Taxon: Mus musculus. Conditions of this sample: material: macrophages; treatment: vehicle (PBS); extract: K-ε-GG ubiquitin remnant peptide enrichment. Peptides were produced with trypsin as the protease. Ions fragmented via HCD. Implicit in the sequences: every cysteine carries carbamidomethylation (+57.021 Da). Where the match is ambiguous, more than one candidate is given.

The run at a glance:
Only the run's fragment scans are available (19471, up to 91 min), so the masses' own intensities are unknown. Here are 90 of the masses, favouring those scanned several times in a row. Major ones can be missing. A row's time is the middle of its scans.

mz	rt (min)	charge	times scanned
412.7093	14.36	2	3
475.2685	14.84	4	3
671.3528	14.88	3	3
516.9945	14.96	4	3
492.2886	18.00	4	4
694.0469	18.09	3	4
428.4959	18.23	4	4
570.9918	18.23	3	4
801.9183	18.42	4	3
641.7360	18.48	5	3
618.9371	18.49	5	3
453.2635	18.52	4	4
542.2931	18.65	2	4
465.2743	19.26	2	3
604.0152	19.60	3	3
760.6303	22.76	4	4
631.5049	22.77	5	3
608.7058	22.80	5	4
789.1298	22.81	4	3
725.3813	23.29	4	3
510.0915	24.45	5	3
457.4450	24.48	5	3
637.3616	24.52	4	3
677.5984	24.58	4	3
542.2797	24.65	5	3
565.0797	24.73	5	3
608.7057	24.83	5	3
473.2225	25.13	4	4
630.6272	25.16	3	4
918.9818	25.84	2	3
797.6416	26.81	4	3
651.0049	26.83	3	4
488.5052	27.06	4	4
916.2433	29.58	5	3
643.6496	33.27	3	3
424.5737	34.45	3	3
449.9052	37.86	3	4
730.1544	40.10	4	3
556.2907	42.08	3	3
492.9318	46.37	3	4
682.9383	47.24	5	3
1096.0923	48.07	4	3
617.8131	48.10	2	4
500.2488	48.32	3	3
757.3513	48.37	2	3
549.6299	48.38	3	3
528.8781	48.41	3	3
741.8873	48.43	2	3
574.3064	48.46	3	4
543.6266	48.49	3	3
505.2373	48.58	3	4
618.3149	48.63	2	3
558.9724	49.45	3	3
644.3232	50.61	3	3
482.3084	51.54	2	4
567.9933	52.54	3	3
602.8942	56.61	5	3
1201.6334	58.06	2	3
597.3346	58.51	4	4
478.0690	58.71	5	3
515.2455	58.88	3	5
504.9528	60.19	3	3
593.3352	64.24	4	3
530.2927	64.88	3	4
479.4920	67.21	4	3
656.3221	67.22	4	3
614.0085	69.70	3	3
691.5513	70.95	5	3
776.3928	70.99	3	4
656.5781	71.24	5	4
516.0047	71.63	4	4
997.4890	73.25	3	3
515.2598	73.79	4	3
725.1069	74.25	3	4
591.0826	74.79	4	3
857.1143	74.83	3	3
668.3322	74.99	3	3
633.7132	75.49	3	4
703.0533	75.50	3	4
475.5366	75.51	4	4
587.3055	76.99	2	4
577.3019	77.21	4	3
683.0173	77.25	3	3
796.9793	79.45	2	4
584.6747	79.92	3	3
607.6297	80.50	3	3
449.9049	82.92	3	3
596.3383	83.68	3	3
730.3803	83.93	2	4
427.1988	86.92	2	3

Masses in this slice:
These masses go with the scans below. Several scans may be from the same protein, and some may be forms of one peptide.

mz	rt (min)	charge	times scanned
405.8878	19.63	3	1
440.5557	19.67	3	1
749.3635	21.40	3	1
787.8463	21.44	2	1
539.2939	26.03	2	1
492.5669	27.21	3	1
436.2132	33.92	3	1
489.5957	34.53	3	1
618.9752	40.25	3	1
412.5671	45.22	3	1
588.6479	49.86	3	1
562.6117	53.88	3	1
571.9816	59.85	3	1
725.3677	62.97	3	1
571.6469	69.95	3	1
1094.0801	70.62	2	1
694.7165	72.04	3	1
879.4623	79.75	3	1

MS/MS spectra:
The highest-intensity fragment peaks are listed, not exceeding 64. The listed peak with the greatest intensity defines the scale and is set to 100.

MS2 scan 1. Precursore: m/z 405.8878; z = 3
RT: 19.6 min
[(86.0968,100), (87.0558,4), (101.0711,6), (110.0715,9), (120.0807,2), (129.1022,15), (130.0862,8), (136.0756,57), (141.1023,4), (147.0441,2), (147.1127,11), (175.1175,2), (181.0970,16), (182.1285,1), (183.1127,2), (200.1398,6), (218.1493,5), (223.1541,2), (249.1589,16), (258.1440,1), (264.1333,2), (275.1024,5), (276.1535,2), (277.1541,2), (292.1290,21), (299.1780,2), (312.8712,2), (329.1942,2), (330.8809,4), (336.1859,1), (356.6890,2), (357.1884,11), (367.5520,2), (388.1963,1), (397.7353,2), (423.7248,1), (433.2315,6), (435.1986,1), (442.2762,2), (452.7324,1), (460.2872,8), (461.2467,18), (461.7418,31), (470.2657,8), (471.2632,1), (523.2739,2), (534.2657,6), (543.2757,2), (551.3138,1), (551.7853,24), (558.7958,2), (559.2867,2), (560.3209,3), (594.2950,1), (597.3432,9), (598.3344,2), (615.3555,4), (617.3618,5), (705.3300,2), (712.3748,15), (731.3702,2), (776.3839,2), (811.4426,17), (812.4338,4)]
Call: IYQVDHK(gg)AK, probability 0.99
From: Kelch-like protein 25 (Klhl25, Q8R2P1)
Annotated peaks: y1 +K = 147.1127, y2 +A = 218.1493, y3 +K(gg) = 460.2872, y4 +H = 597.3432, y4++ = 299.1780, y5 +D = 712.3748, y5++ = 356.6890, y6 +V = 811.4426, y8++ +YQ = 551.7853, b2 +IY = 277.1541, y1-H2O = 129.1022, y1-NH3 = 130.0862, y2-H2O = 200.1398, y3-H2O = 442.2762, y7-H2O++ = 461.2467, y7-NH3++ = 461.7418, y8-NH3++ = 543.2757, a2 = 249.1589, internal-YQ-CO = 264.1333, internal-YQ = 292.1290, internal-VDHK(gg) = 594.2950, L/I immonium = 86.0968, Q immonium = 101.0711, H immonium = 110.0715, Y immonium = 136.0756

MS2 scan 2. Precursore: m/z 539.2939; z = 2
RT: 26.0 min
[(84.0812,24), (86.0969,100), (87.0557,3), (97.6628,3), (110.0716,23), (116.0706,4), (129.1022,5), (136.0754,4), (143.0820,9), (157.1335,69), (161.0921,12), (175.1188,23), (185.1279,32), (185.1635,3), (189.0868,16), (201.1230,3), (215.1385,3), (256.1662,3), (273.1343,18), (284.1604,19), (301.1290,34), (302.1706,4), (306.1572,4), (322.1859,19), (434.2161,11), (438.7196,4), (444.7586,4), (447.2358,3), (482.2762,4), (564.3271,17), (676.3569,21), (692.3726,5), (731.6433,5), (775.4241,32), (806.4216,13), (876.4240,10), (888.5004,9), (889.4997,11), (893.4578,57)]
Call: ALSNQK(gg)FR, probability 0.99
From: Superkiller complex protein 2 (Skic2, Q6NZR5)
Annotated peaks: y1 +R = 175.1188, y2 +F = 322.1859, y3 +K(gg) = 564.3271, y4 +Q = 692.3726, y5 +N = 806.4216, y6 +S = 893.4578, y6++ = 447.2358, b2 +AL = 185.1279, y6-NH3 = 876.4240, y6-NH3++ = 438.7196, a2 = 157.1335, internal-LS = 201.1230, L/I immonium = 86.0969, N immonium = 87.0557

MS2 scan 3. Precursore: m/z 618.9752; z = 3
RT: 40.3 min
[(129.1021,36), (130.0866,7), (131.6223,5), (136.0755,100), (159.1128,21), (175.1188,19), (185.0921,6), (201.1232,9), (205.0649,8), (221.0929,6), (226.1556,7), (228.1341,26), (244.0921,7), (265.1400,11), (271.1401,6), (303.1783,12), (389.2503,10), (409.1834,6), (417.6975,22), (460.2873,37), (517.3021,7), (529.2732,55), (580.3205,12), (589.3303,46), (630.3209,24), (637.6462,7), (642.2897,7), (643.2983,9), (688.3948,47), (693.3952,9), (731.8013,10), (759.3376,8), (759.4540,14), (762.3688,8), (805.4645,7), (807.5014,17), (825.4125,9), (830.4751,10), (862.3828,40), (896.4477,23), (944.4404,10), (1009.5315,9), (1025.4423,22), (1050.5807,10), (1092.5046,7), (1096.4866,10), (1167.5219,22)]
Call: GAFHTQGYYAAVEAK(gg)K, probability 0.98
From: Superkiller complex protein 2 (Skic2, Q6NZR5)
Annotated peaks: y2 +K(gg)K = 389.2503, y3 +A = 460.2873, y4 +E = 589.3303, y5 +V = 688.3948, y7 +AA = 830.4751, b6 = 642.2897, b8 +GY = 862.3828, b9 +Y = 1025.4423, b10 +A = 1096.4866, b11 +A = 1167.5219, y1-H2O = 129.1021, y1-NH3 = 130.0866, internal-GY = 221.0929, Y immonium = 136.0755

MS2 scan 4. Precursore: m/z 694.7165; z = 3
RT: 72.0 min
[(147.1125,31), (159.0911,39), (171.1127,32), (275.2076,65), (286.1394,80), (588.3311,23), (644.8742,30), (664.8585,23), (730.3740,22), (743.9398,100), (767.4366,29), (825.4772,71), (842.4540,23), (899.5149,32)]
Call: GLDFYVVLGRPGFSIADKK, probability 0.90
From: Large ribosomal subunit protein uL5 (Rpl11, Q9CXW4)
Annotated peaks: y1 +K = 147.1125, y2 +K = 275.2076, y11++ = 588.3311, y12++ +L = 644.8742, y14++ +VV = 743.9398, y15++ +Y = 825.4772, b2 +GL = 171.1127, b3 +D = 286.1394

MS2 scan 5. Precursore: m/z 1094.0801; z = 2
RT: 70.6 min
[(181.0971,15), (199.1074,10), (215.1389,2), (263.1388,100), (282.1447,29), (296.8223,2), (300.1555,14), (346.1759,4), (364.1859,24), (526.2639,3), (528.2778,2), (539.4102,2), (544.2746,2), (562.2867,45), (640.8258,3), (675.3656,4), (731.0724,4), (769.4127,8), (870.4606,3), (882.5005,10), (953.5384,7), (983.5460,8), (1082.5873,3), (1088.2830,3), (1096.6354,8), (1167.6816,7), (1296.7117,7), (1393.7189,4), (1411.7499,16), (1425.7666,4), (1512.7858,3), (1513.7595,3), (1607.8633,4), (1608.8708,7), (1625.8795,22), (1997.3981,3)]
Call: LTPTSK(gg)QLLAEESLPTTPF, probability 0.99
From: WD repeat-containing protein 75 (Wdr75, Q3U821)
Annotated peaks: y2 +PF = 263.1388, y3 +T = 364.1859, y5 +PT = 562.2867, y6 +L = 675.3656, b2 +LT = 215.1389, b7 = 870.4606, b8 +L = 983.5460, b9 +L = 1096.6354, b10 +A = 1167.6816, b11 +E = 1296.7117, b12 +E = 1425.7666, b13 +S = 1512.7858, b14 +L = 1625.8795, y3-H2O = 346.1759, y5-H2O = 544.2746, b14-H2O = 1607.8633, internal-TP-H2O = 181.0971, internal-TP = 199.1074, internal-TPT-H2O = 282.1447, internal-TPT = 300.1555, internal-PTSK(gg) = 528.2778, b14-H2O 13C = 1608.8708

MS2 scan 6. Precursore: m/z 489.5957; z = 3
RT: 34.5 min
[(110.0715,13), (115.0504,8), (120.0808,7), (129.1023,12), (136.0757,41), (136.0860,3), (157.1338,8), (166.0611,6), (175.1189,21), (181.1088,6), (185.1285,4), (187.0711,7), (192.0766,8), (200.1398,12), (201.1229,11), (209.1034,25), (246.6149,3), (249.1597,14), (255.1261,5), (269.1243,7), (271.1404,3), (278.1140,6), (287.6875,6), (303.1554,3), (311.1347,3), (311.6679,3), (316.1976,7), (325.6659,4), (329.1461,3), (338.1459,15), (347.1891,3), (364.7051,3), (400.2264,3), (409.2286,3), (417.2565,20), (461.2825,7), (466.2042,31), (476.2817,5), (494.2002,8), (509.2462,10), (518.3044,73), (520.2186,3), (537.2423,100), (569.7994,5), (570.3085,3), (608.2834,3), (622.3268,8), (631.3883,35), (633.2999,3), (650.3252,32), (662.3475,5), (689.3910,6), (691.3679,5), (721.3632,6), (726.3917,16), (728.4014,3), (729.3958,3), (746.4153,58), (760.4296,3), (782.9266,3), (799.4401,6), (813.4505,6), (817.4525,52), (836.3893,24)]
Call: AHEQALADLTK(gg)R, probability 0.99
From: Superkiller complex protein 2 (Skic2, Q6NZR5)
Annotated peaks: y1 +R = 175.1189, y2 +K(gg) = 417.2565, y3 +T = 518.3044, y4 +L = 631.3883, y4++ = 316.1976, y5 +D = 746.4153, y6 +A = 817.4525, y6++ = 409.2286, b2 +AH = 209.1034, b3 +E = 338.1459, b4 +Q = 466.2042, b5 +A = 537.2423, b5++ = 269.1243, b6 +L = 650.3252, b6++ = 325.6659, b7 +A = 721.3632, b8 +D = 836.3893, y2-NH3 = 400.2264, y5-H2O = 728.4014, y5-NH3 = 729.3958, y5-H2O++ = 364.7051, y6-H2O = 799.4401, b5-NH3 = 520.2186, b6-NH3 = 633.2999, a2 = 181.1088, a5 = 509.2462, a6 = 622.3268, internal-AL-CO = 157.1338, internal-AL = 185.1285, internal-AD = 187.0711, internal-EQA-H2O = 311.1347, internal-EQA = 329.1461, H immonium = 110.0715

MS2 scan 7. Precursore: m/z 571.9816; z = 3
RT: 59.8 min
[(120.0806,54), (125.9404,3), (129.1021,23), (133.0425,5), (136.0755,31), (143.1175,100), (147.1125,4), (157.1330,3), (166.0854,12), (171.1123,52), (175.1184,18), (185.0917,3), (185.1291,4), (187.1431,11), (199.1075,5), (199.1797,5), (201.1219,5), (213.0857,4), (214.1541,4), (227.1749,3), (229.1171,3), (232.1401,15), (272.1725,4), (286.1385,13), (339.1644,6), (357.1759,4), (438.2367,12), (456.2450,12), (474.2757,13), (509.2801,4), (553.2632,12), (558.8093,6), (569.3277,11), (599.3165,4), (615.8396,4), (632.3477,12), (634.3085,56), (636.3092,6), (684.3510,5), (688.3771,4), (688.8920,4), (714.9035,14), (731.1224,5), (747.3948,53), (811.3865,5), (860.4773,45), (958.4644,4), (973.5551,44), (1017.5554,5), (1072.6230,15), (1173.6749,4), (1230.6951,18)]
Call: GLDPTGTVILLCK(gg)GR, probability 0.99
From: Superkiller complex protein 2 (Skic2, Q6NZR5)
Annotated peaks: y1 +R = 175.1184, y2 +G = 232.1401, y3 +K(gg) = 474.2757, y4 +C = 634.3085, y5 +L = 747.3948, y6 +L = 860.4773, y7 +I = 973.5551, y8 +V = 1072.6230, y9 +T = 1173.6749, y10 +G = 1230.6951, y12++ +PT = 714.9035, b2 +GL = 171.1123, b3 +D = 286.1385, a2 = 143.1175, internal-DP-CO = 185.0917, internal-PT = 199.1075, internal-IL-CO = 199.1797, internal-TV = 201.1219, internal-DP = 213.0857, internal-IL = 227.1749, internal-LD = 229.1171, internal-PTGT = 357.1759, internal-PTGTV = 456.2450, internal-PTGTVI = 569.3277, C(cam) immonium = 133.0425

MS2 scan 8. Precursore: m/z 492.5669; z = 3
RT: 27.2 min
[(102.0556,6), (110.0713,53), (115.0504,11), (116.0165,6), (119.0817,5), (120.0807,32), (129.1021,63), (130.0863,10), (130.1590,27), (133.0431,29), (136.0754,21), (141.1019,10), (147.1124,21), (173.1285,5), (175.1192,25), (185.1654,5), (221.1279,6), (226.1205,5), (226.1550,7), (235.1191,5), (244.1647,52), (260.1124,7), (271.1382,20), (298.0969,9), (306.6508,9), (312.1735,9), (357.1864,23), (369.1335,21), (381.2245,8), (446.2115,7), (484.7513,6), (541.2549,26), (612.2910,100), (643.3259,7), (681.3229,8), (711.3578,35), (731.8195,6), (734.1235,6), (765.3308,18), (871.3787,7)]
Call: NK(gg)FTCVACHPK, probability 0.99
From: WD repeat-containing protein 75 (Wdr75, Q3U821)
Annotated peaks: y1 +K = 147.1124, y2 +P = 244.1647, y3 +H = 381.2245, y4 +C = 541.2549, y5 +A = 612.2910, y5++ = 306.6508, y6 +V = 711.3578, y7 +C = 871.3787, y10++ +K(gg)FT = 681.3229, b2 +NK(gg) = 357.1864, b5 +FTC = 765.3308, y1-H2O = 129.1021, y1-NH3 = 130.0863, y2-H2O = 226.1550, internal-HP = 235.1191, internal-CH = 298.0969, internal-ACH = 369.1335, H immonium = 110.0713, F immonium = 120.0807, C(cam) immonium = 133.0431

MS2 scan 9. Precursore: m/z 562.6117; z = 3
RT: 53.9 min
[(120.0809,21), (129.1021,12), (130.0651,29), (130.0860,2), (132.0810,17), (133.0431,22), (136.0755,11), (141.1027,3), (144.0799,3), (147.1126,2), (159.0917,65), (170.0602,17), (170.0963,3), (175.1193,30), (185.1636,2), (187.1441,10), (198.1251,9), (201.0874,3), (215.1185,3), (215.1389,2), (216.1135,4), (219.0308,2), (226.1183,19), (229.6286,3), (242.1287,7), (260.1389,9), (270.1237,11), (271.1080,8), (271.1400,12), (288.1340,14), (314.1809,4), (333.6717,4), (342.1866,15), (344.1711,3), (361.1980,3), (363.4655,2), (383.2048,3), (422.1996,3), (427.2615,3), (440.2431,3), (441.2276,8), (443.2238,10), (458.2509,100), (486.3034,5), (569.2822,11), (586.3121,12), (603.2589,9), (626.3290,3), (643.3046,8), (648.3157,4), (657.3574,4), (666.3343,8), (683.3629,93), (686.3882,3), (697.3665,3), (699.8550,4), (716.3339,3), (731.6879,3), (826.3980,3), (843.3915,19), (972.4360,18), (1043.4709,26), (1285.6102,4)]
Call: WTIK(gg)AECPQPWR, probability 0.99
From: Kelch-like protein 25 (Klhl25, Q8R2P1)
Annotated peaks: y1 +R = 175.1193, y2 +W = 361.1980, y3 +P = 458.2509, y3++ = 229.6286, y4 +Q = 586.3121, y5 +P = 683.3629, y5++ = 342.1866, y6 +C = 843.3915, y6++ = 422.1996, y7 +E = 972.4360, y8 +A = 1043.4709, y9 +K(gg) = 1285.6102, y9++ = 643.3046, y10++ +I = 699.8550, b2 +WT = 288.1340, y2-NH3 = 344.1711, y3-H2O = 440.2431, y3-NH3 = 441.2276, y4-NH3 = 569.2822, y5-NH3 = 666.3343, y5-NH3++ = 333.6717, b2-H2O = 270.1237, b3-H2O = 383.2048, b4-NH3 = 626.3290, b5-NH3 = 697.3665, a2 = 260.1389, internal-TI-CO = 187.1441, internal-PQ-CO = 198.1251, internal-AE = 201.0874, internal-TI = 215.1389, internal-PQ = 226.1183, internal-K(gg)A = 314.1809, internal-K(gg)AE = 443.2238, internal-K(gg)AEC = 603.2589, C(cam) immonium = 133.0431, W immonium = 159.0917

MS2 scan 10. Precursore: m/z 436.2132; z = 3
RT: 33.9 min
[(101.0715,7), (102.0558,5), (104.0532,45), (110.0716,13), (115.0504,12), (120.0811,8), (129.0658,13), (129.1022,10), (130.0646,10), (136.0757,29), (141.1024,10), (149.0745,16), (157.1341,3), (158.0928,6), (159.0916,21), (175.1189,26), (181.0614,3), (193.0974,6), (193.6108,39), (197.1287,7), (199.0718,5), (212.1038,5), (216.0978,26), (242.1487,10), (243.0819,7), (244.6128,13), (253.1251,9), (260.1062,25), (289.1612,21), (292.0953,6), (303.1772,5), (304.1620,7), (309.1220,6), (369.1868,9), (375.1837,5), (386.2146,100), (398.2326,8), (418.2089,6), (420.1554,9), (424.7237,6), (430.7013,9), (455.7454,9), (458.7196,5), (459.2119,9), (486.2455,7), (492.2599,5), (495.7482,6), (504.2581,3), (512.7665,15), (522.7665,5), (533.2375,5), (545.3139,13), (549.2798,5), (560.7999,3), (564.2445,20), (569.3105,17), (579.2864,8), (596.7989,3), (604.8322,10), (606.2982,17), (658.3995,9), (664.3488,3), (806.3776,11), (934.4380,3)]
Call: MQIQK(gg)EMER, probability 0.99
From: Superkiller complex protein 2 (Skic2, Q6NZR5)
Annotated peaks: y1 +R = 175.1189, y2 +E = 304.1620, y4 +EM = 564.2445, y5 +K(gg) = 806.3776, y6 +Q = 934.4380, b2 +MQ = 260.1062, y1-NH3 = 158.0928, y6-H2O++ = 458.7196, y6-NH3++ = 459.2119, y8-H2O++ = 579.2864, b2-NH3 = 243.0819, Q immonium = 101.0715, E immonium = 102.0558, M immonium = 104.0532

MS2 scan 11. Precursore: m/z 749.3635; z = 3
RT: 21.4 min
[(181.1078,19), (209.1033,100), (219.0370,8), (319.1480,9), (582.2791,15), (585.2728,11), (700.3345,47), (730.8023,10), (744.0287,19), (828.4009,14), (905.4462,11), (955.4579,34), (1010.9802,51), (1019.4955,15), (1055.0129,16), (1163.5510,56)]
Call: HAQTFGAK(gg)QPTHQGGPAQDR, probability 0.90
From: Superkiller complex protein 2 (Skic2, Q6NZR5)
Annotated peaks: y7 = 700.3345, y8 +Q = 828.4009, y11 +PTH = 1163.5510, y11++ = 582.2791, y18++ = 1019.4955, y19++ +A = 1055.0129, b2 +HA = 209.1033, b5 +QTF = 585.2728, b8 +GAK(gg) = 955.4579, y18-NH3++ = 1010.9802, b3-H2O = 319.1480, a2 = 181.1078

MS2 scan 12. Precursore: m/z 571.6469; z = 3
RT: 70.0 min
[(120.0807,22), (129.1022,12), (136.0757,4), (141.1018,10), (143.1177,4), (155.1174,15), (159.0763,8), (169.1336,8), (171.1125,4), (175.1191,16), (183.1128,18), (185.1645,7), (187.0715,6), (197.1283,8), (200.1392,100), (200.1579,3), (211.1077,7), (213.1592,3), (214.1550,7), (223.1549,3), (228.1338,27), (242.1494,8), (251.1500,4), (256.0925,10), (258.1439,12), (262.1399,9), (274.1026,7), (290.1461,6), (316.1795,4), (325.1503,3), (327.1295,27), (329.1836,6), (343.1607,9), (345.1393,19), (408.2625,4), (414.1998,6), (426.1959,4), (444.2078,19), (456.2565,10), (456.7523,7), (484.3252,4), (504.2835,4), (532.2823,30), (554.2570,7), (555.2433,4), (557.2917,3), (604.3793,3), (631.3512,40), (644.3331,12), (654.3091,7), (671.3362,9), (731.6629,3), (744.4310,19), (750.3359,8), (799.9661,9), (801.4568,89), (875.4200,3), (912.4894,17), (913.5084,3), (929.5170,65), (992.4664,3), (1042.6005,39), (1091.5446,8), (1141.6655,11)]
Call: NLDASAVIQGLVK(gg)DR, probability 0.99
From: WD repeat-containing protein 75 (Wdr75, Q3U821)
Annotated peaks: y1 +R = 175.1191, y2 +D = 290.1461, y3 +K(gg) = 532.2823, y4 +V = 631.3512, y4++ = 316.1795, y5 +L = 744.4310, y6 +G = 801.4568, y7 +Q = 929.5170, y8 +I = 1042.6005, y9 +V = 1141.6655, b2 +NL = 228.1338, b3 +D = 343.1607, b4 +A = 414.1998, b7 +SAV = 671.3362, y7-H2O++ = 456.2565, y7-NH3++ = 456.7523, b2-NH3 = 211.1077, b3-H2O = 325.1503, b6-H2O = 554.2570, b6-NH3 = 555.2433, b7-NH3 = 654.3091, a2 = 200.1392, internal-AV-CO = 143.1177, internal-AS = 159.0763, internal-AV = 171.1125, internal-VI-CO = 185.1645, internal-DA = 187.0715, internal-VI = 213.1592, internal-IQ-CO = 214.1550, internal-IQ = 242.1494, internal-DAS-H2O = 256.0925, internal-SAV = 258.1439, internal-DAS = 274.1026, internal-ASAV = 329.1836, internal-DASA = 345.1393

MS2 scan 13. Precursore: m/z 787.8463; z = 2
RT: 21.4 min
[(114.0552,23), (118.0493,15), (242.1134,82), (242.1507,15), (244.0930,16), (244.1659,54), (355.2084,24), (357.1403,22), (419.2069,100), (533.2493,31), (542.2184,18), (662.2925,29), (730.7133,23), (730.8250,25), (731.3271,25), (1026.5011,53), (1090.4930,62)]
Call: (ac)-AQDQGEK(gg)ENPM(ox)R, probability 0.99
From: Large ribosomal subunit protein uL5 (Rpl11, Q9CXW4)
Annotated peaks: y3 +PM(ox)R = 419.2069, y4 +N = 533.2493, y5 +E = 662.2925, y8 +GEK(gg) = 1090.4930, y11++ +QDQ = 731.3271, b1 +(ac)-A = 114.0552, b2 +Q = 242.1134, b3 +D = 357.1403, b5 +QG = 542.2184, y3-CH4SO = 355.2084, y8-CH4SO = 1026.5011, internal-QD = 244.0930

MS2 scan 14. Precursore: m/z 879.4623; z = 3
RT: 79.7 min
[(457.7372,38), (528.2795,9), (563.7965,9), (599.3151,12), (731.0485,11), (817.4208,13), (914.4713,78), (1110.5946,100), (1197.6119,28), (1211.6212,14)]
Call: K(gg)TDPWSLLAAVETPVPSDLQAQR, probability 0.90
From: Superkiller complex protein 2 (Skic2, Q6NZR5)
Annotated peaks: y7 = 817.4208, y8 +P = 914.4713, y8++ = 457.7372, y10 +PV = 1110.5946, y11 +T = 1211.6212, b8++ = 528.2795, b9++ +A = 563.7965, b10 +A = 1197.6119, b10++ = 599.3151

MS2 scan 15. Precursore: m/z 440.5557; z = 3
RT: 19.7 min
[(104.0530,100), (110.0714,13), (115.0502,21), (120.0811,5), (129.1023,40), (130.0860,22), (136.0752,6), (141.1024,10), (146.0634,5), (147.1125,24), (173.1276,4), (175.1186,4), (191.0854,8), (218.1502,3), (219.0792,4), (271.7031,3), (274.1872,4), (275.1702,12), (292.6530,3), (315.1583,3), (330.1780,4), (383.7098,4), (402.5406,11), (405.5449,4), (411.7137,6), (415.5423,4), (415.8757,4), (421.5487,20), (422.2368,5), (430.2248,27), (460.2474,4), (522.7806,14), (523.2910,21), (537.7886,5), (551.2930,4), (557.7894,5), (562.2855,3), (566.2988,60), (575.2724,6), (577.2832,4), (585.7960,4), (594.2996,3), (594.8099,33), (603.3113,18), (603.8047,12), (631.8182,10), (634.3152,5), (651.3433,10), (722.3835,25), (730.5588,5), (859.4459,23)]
Call: MSK(gg)HAQTFGAK, probability 0.99
From: Superkiller complex protein 2 (Skic2, Q6NZR5)
Annotated peaks: y1 +K = 147.1125, y2 +A = 218.1502, y3 +G = 275.1702, y4 +F = 422.2368, y5 +T = 523.2910, y6 +Q = 651.3433, y7 +A = 722.3835, y8 +H = 859.4459, y8++ = 430.2248, y9++ +K(gg) = 551.2930, y10++ +S = 594.8099, b2 +MS = 219.0792, y1-H2O = 129.1023, y1-NH3 = 130.0860, y6-NH3 = 634.3152, y10-H2O++ = 585.7960, a2 = 191.0854, internal-SK(gg) = 330.1780, M immonium = 104.0530, H immonium = 110.0714, F immonium = 120.0811

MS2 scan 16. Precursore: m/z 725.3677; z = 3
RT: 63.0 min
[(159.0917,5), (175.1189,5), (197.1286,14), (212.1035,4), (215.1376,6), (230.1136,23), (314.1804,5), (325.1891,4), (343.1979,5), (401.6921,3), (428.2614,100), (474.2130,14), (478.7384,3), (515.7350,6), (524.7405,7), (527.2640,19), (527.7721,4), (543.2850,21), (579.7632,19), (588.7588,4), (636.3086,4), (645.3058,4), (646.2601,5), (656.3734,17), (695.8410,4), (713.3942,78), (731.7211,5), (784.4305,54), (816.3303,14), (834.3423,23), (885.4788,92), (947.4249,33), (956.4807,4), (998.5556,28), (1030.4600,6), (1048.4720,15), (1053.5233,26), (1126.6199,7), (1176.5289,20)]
Call: K(gg)ACGDSTLTQITAGLDPVGR, probability 0.99
From: Guanine nucleotide-binding protein G(I)/G(S)/G(T) subunit beta-2 (Gnb2, P62880)
Annotated peaks: y1 +R = 175.1189, y4 +PVG = 428.2614, y5 +D = 543.2850, y6 +L = 656.3734, y7 +G = 713.3942, y8 +A = 784.4305, y9 +T = 885.4788, y10 +I = 998.5556, y11 +Q = 1126.6199, b2 +K(gg)A = 314.1804, b3 +C = 474.2130, b5 +GD = 646.2601, b7 +ST = 834.3423, b8 +L = 947.4249, b9 +T = 1048.4720, b9++ = 524.7405, b10 +Q = 1176.5289, b11++ +I = 645.3058, b12++ +T = 695.8410, b7-H2O = 816.3303, b9-H2O = 1030.4600, b9-H2O++ = 515.7350, b10-H2O++ = 579.7632, b11-H2O++ = 636.3086, internal-PV = 197.1286, internal-TQ-H2O = 212.1035, internal-TL = 215.1376, internal-TQ = 230.1136, internal-LTQ-H2O = 325.1891, internal-LTQ = 343.1979

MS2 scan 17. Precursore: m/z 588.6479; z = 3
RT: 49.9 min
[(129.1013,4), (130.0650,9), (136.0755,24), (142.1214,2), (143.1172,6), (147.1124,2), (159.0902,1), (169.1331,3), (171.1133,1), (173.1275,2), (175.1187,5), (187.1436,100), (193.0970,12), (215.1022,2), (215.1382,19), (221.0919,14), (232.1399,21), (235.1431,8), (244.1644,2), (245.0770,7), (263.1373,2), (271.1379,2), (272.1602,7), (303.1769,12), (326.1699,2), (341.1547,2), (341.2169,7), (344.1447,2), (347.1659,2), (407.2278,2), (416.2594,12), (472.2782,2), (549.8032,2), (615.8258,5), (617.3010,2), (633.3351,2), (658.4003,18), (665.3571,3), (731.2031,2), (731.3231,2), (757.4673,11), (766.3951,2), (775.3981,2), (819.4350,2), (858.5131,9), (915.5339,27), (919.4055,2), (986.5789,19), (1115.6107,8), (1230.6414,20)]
Call: TLGYVDEAGTVK(gg)LAGR, probability 0.99
From: Superkiller complex protein 2 (Skic2, Q6NZR5)
Annotated peaks: y1 +R = 175.1187, y2 +G = 232.1399, y3 +A = 303.1769, y4 +L = 416.2594, y5 +K(gg) = 658.4003, y6 +V = 757.4673, y7 +T = 858.5131, y8 +G = 915.5339, y9 +A = 986.5789, y10 +E = 1115.6107, y11 +D = 1230.6414, y11++ = 615.8258, y12++ +V = 665.3571, y14++ +GY = 775.3981, b2 +TL = 215.1382, b3 +G = 272.1602, y10-NH3++ = 549.8032, y14-H2O++ = 766.3951, a2 = 187.1436, a3 = 244.1644, internal-LG-CO = 143.1172, internal-LG = 171.1133, internal-GY-CO = 193.0970, internal-VD = 215.1022, internal-GY = 221.0919, internal-YV-CO = 235.1431, internal-DE = 245.0770, internal-YV = 263.1373, internal-VDE = 344.1447, Y immonium = 136.0755

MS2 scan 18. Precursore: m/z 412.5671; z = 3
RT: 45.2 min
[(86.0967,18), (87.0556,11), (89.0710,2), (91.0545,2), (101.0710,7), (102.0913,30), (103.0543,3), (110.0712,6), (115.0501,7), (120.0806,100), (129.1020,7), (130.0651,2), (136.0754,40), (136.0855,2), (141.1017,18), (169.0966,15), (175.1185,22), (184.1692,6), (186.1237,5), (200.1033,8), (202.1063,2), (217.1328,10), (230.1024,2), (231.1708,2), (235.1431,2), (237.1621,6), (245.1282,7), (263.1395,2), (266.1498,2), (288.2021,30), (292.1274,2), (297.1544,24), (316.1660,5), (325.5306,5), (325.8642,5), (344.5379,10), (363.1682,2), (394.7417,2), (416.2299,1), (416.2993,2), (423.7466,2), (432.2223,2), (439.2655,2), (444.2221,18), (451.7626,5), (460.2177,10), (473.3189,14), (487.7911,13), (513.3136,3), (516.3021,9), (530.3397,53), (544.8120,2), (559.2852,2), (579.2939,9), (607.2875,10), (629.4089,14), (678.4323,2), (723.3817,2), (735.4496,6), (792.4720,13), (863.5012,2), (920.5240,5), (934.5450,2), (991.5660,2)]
Call: FPAQYVK(gg)LR, probability 0.99
From: Superkiller complex protein 2 (Skic2, Q6NZR5)
Annotated peaks: y1 +R = 175.1185, y2 +L = 288.2021, y3 +K(gg) = 530.3397, y4 +V = 629.4089, y5 +Y = 792.4720, y6 +Q = 920.5240, y7 +A = 991.5660, y8++ +P = 544.8120, b2 +FP = 245.1282, b3 +A = 316.1660, b4 +Q = 444.2221, b5 +Y = 607.2875, y3-NH3 = 513.3136, a2 = 217.1328, a4 = 416.2299, a5 = 579.2939, internal-PA-CO = 141.1017, internal-PA = 169.0966, internal-AQ = 200.1033, internal-YV-CO = 235.1431, internal-YV = 263.1395, internal-QY = 292.1274, internal-PAQ = 297.1544, internal-AQY = 363.1682, internal-PAQY = 460.2177, internal-PAQYV = 559.2852, L/I immonium = 86.0967, Q immonium = 101.0710, F immonium = 120.0806, Y immonium = 136.0754

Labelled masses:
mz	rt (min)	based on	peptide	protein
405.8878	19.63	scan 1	IYQVDHK(gg)AK	Klhl25
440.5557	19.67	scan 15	MSK(gg)HAQTFGAK	Skic2
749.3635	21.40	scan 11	HAQTFGAK(gg)QPTHQGGPAQDR	Skic2
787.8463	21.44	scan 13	(ac)-AQDQGEK(gg)ENPM(ox)R	Rpl11
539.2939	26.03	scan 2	ALSNQK(gg)FR	Skic2
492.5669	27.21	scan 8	NK(gg)FTCVACHPK	Wdr75
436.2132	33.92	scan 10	MQIQK(gg)EMER	Skic2
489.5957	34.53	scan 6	AHEQALADLTK(gg)R	Skic2
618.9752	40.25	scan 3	GAFHTQGYYAAVEAK(gg)K	Skic2
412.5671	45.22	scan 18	FPAQYVK(gg)LR	Skic2
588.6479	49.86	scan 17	TLGYVDEAGTVK(gg)LAGR	Skic2
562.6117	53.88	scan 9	WTIK(gg)AECPQPWR	Klhl25
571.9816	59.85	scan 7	GLDPTGTVILLCK(gg)GR	Skic2
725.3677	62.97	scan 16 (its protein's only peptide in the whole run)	K(gg)ACGDSTLTQITAGLDPVGR	Gnb2 (rests on one peptide)
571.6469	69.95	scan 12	NLDASAVIQGLVK(gg)DR	Wdr75
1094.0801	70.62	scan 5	LTPTSK(gg)QLLAEESLPTTPF	Wdr75
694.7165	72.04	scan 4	GLDFYVVLGRPGFSIADKK	Rpl11
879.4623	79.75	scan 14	K(gg)TDPWSLLAAVETPVPSDLQAQR	Skic2

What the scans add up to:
- Scans 1 and 9: 2 peptides of Kelch-like protein 25 (Klhl25, Q8R2P1). These scans cover residues 310-318 and 472-483 of its 589 residues.
- Scans 2, 3, 6, 7, 10, 11, 14, 15, 17 and 18: 10 peptides of Superkiller complex protein 2 (Skic2, Q6NZR5). These scans cover residues 84-106, 361-368, 508-523, 526-548, 705-719, 778-789, 1018-1026, 1029-1037 and 1062-1077 of its 1244 residues.
- Scans 4 and 13: 2 peptides of Large ribosomal subunit protein uL5 (Rpl11, Q9CXW4). These scans cover residues 2-13 and 127-145 of its 178 residues.
- Scans 5, 8 and 12: 3 peptides of WD repeat-containing protein 75 (Wdr75, Q3U821). These scans cover residues 203-213, 319-333 and 676-694 of its 830 residues.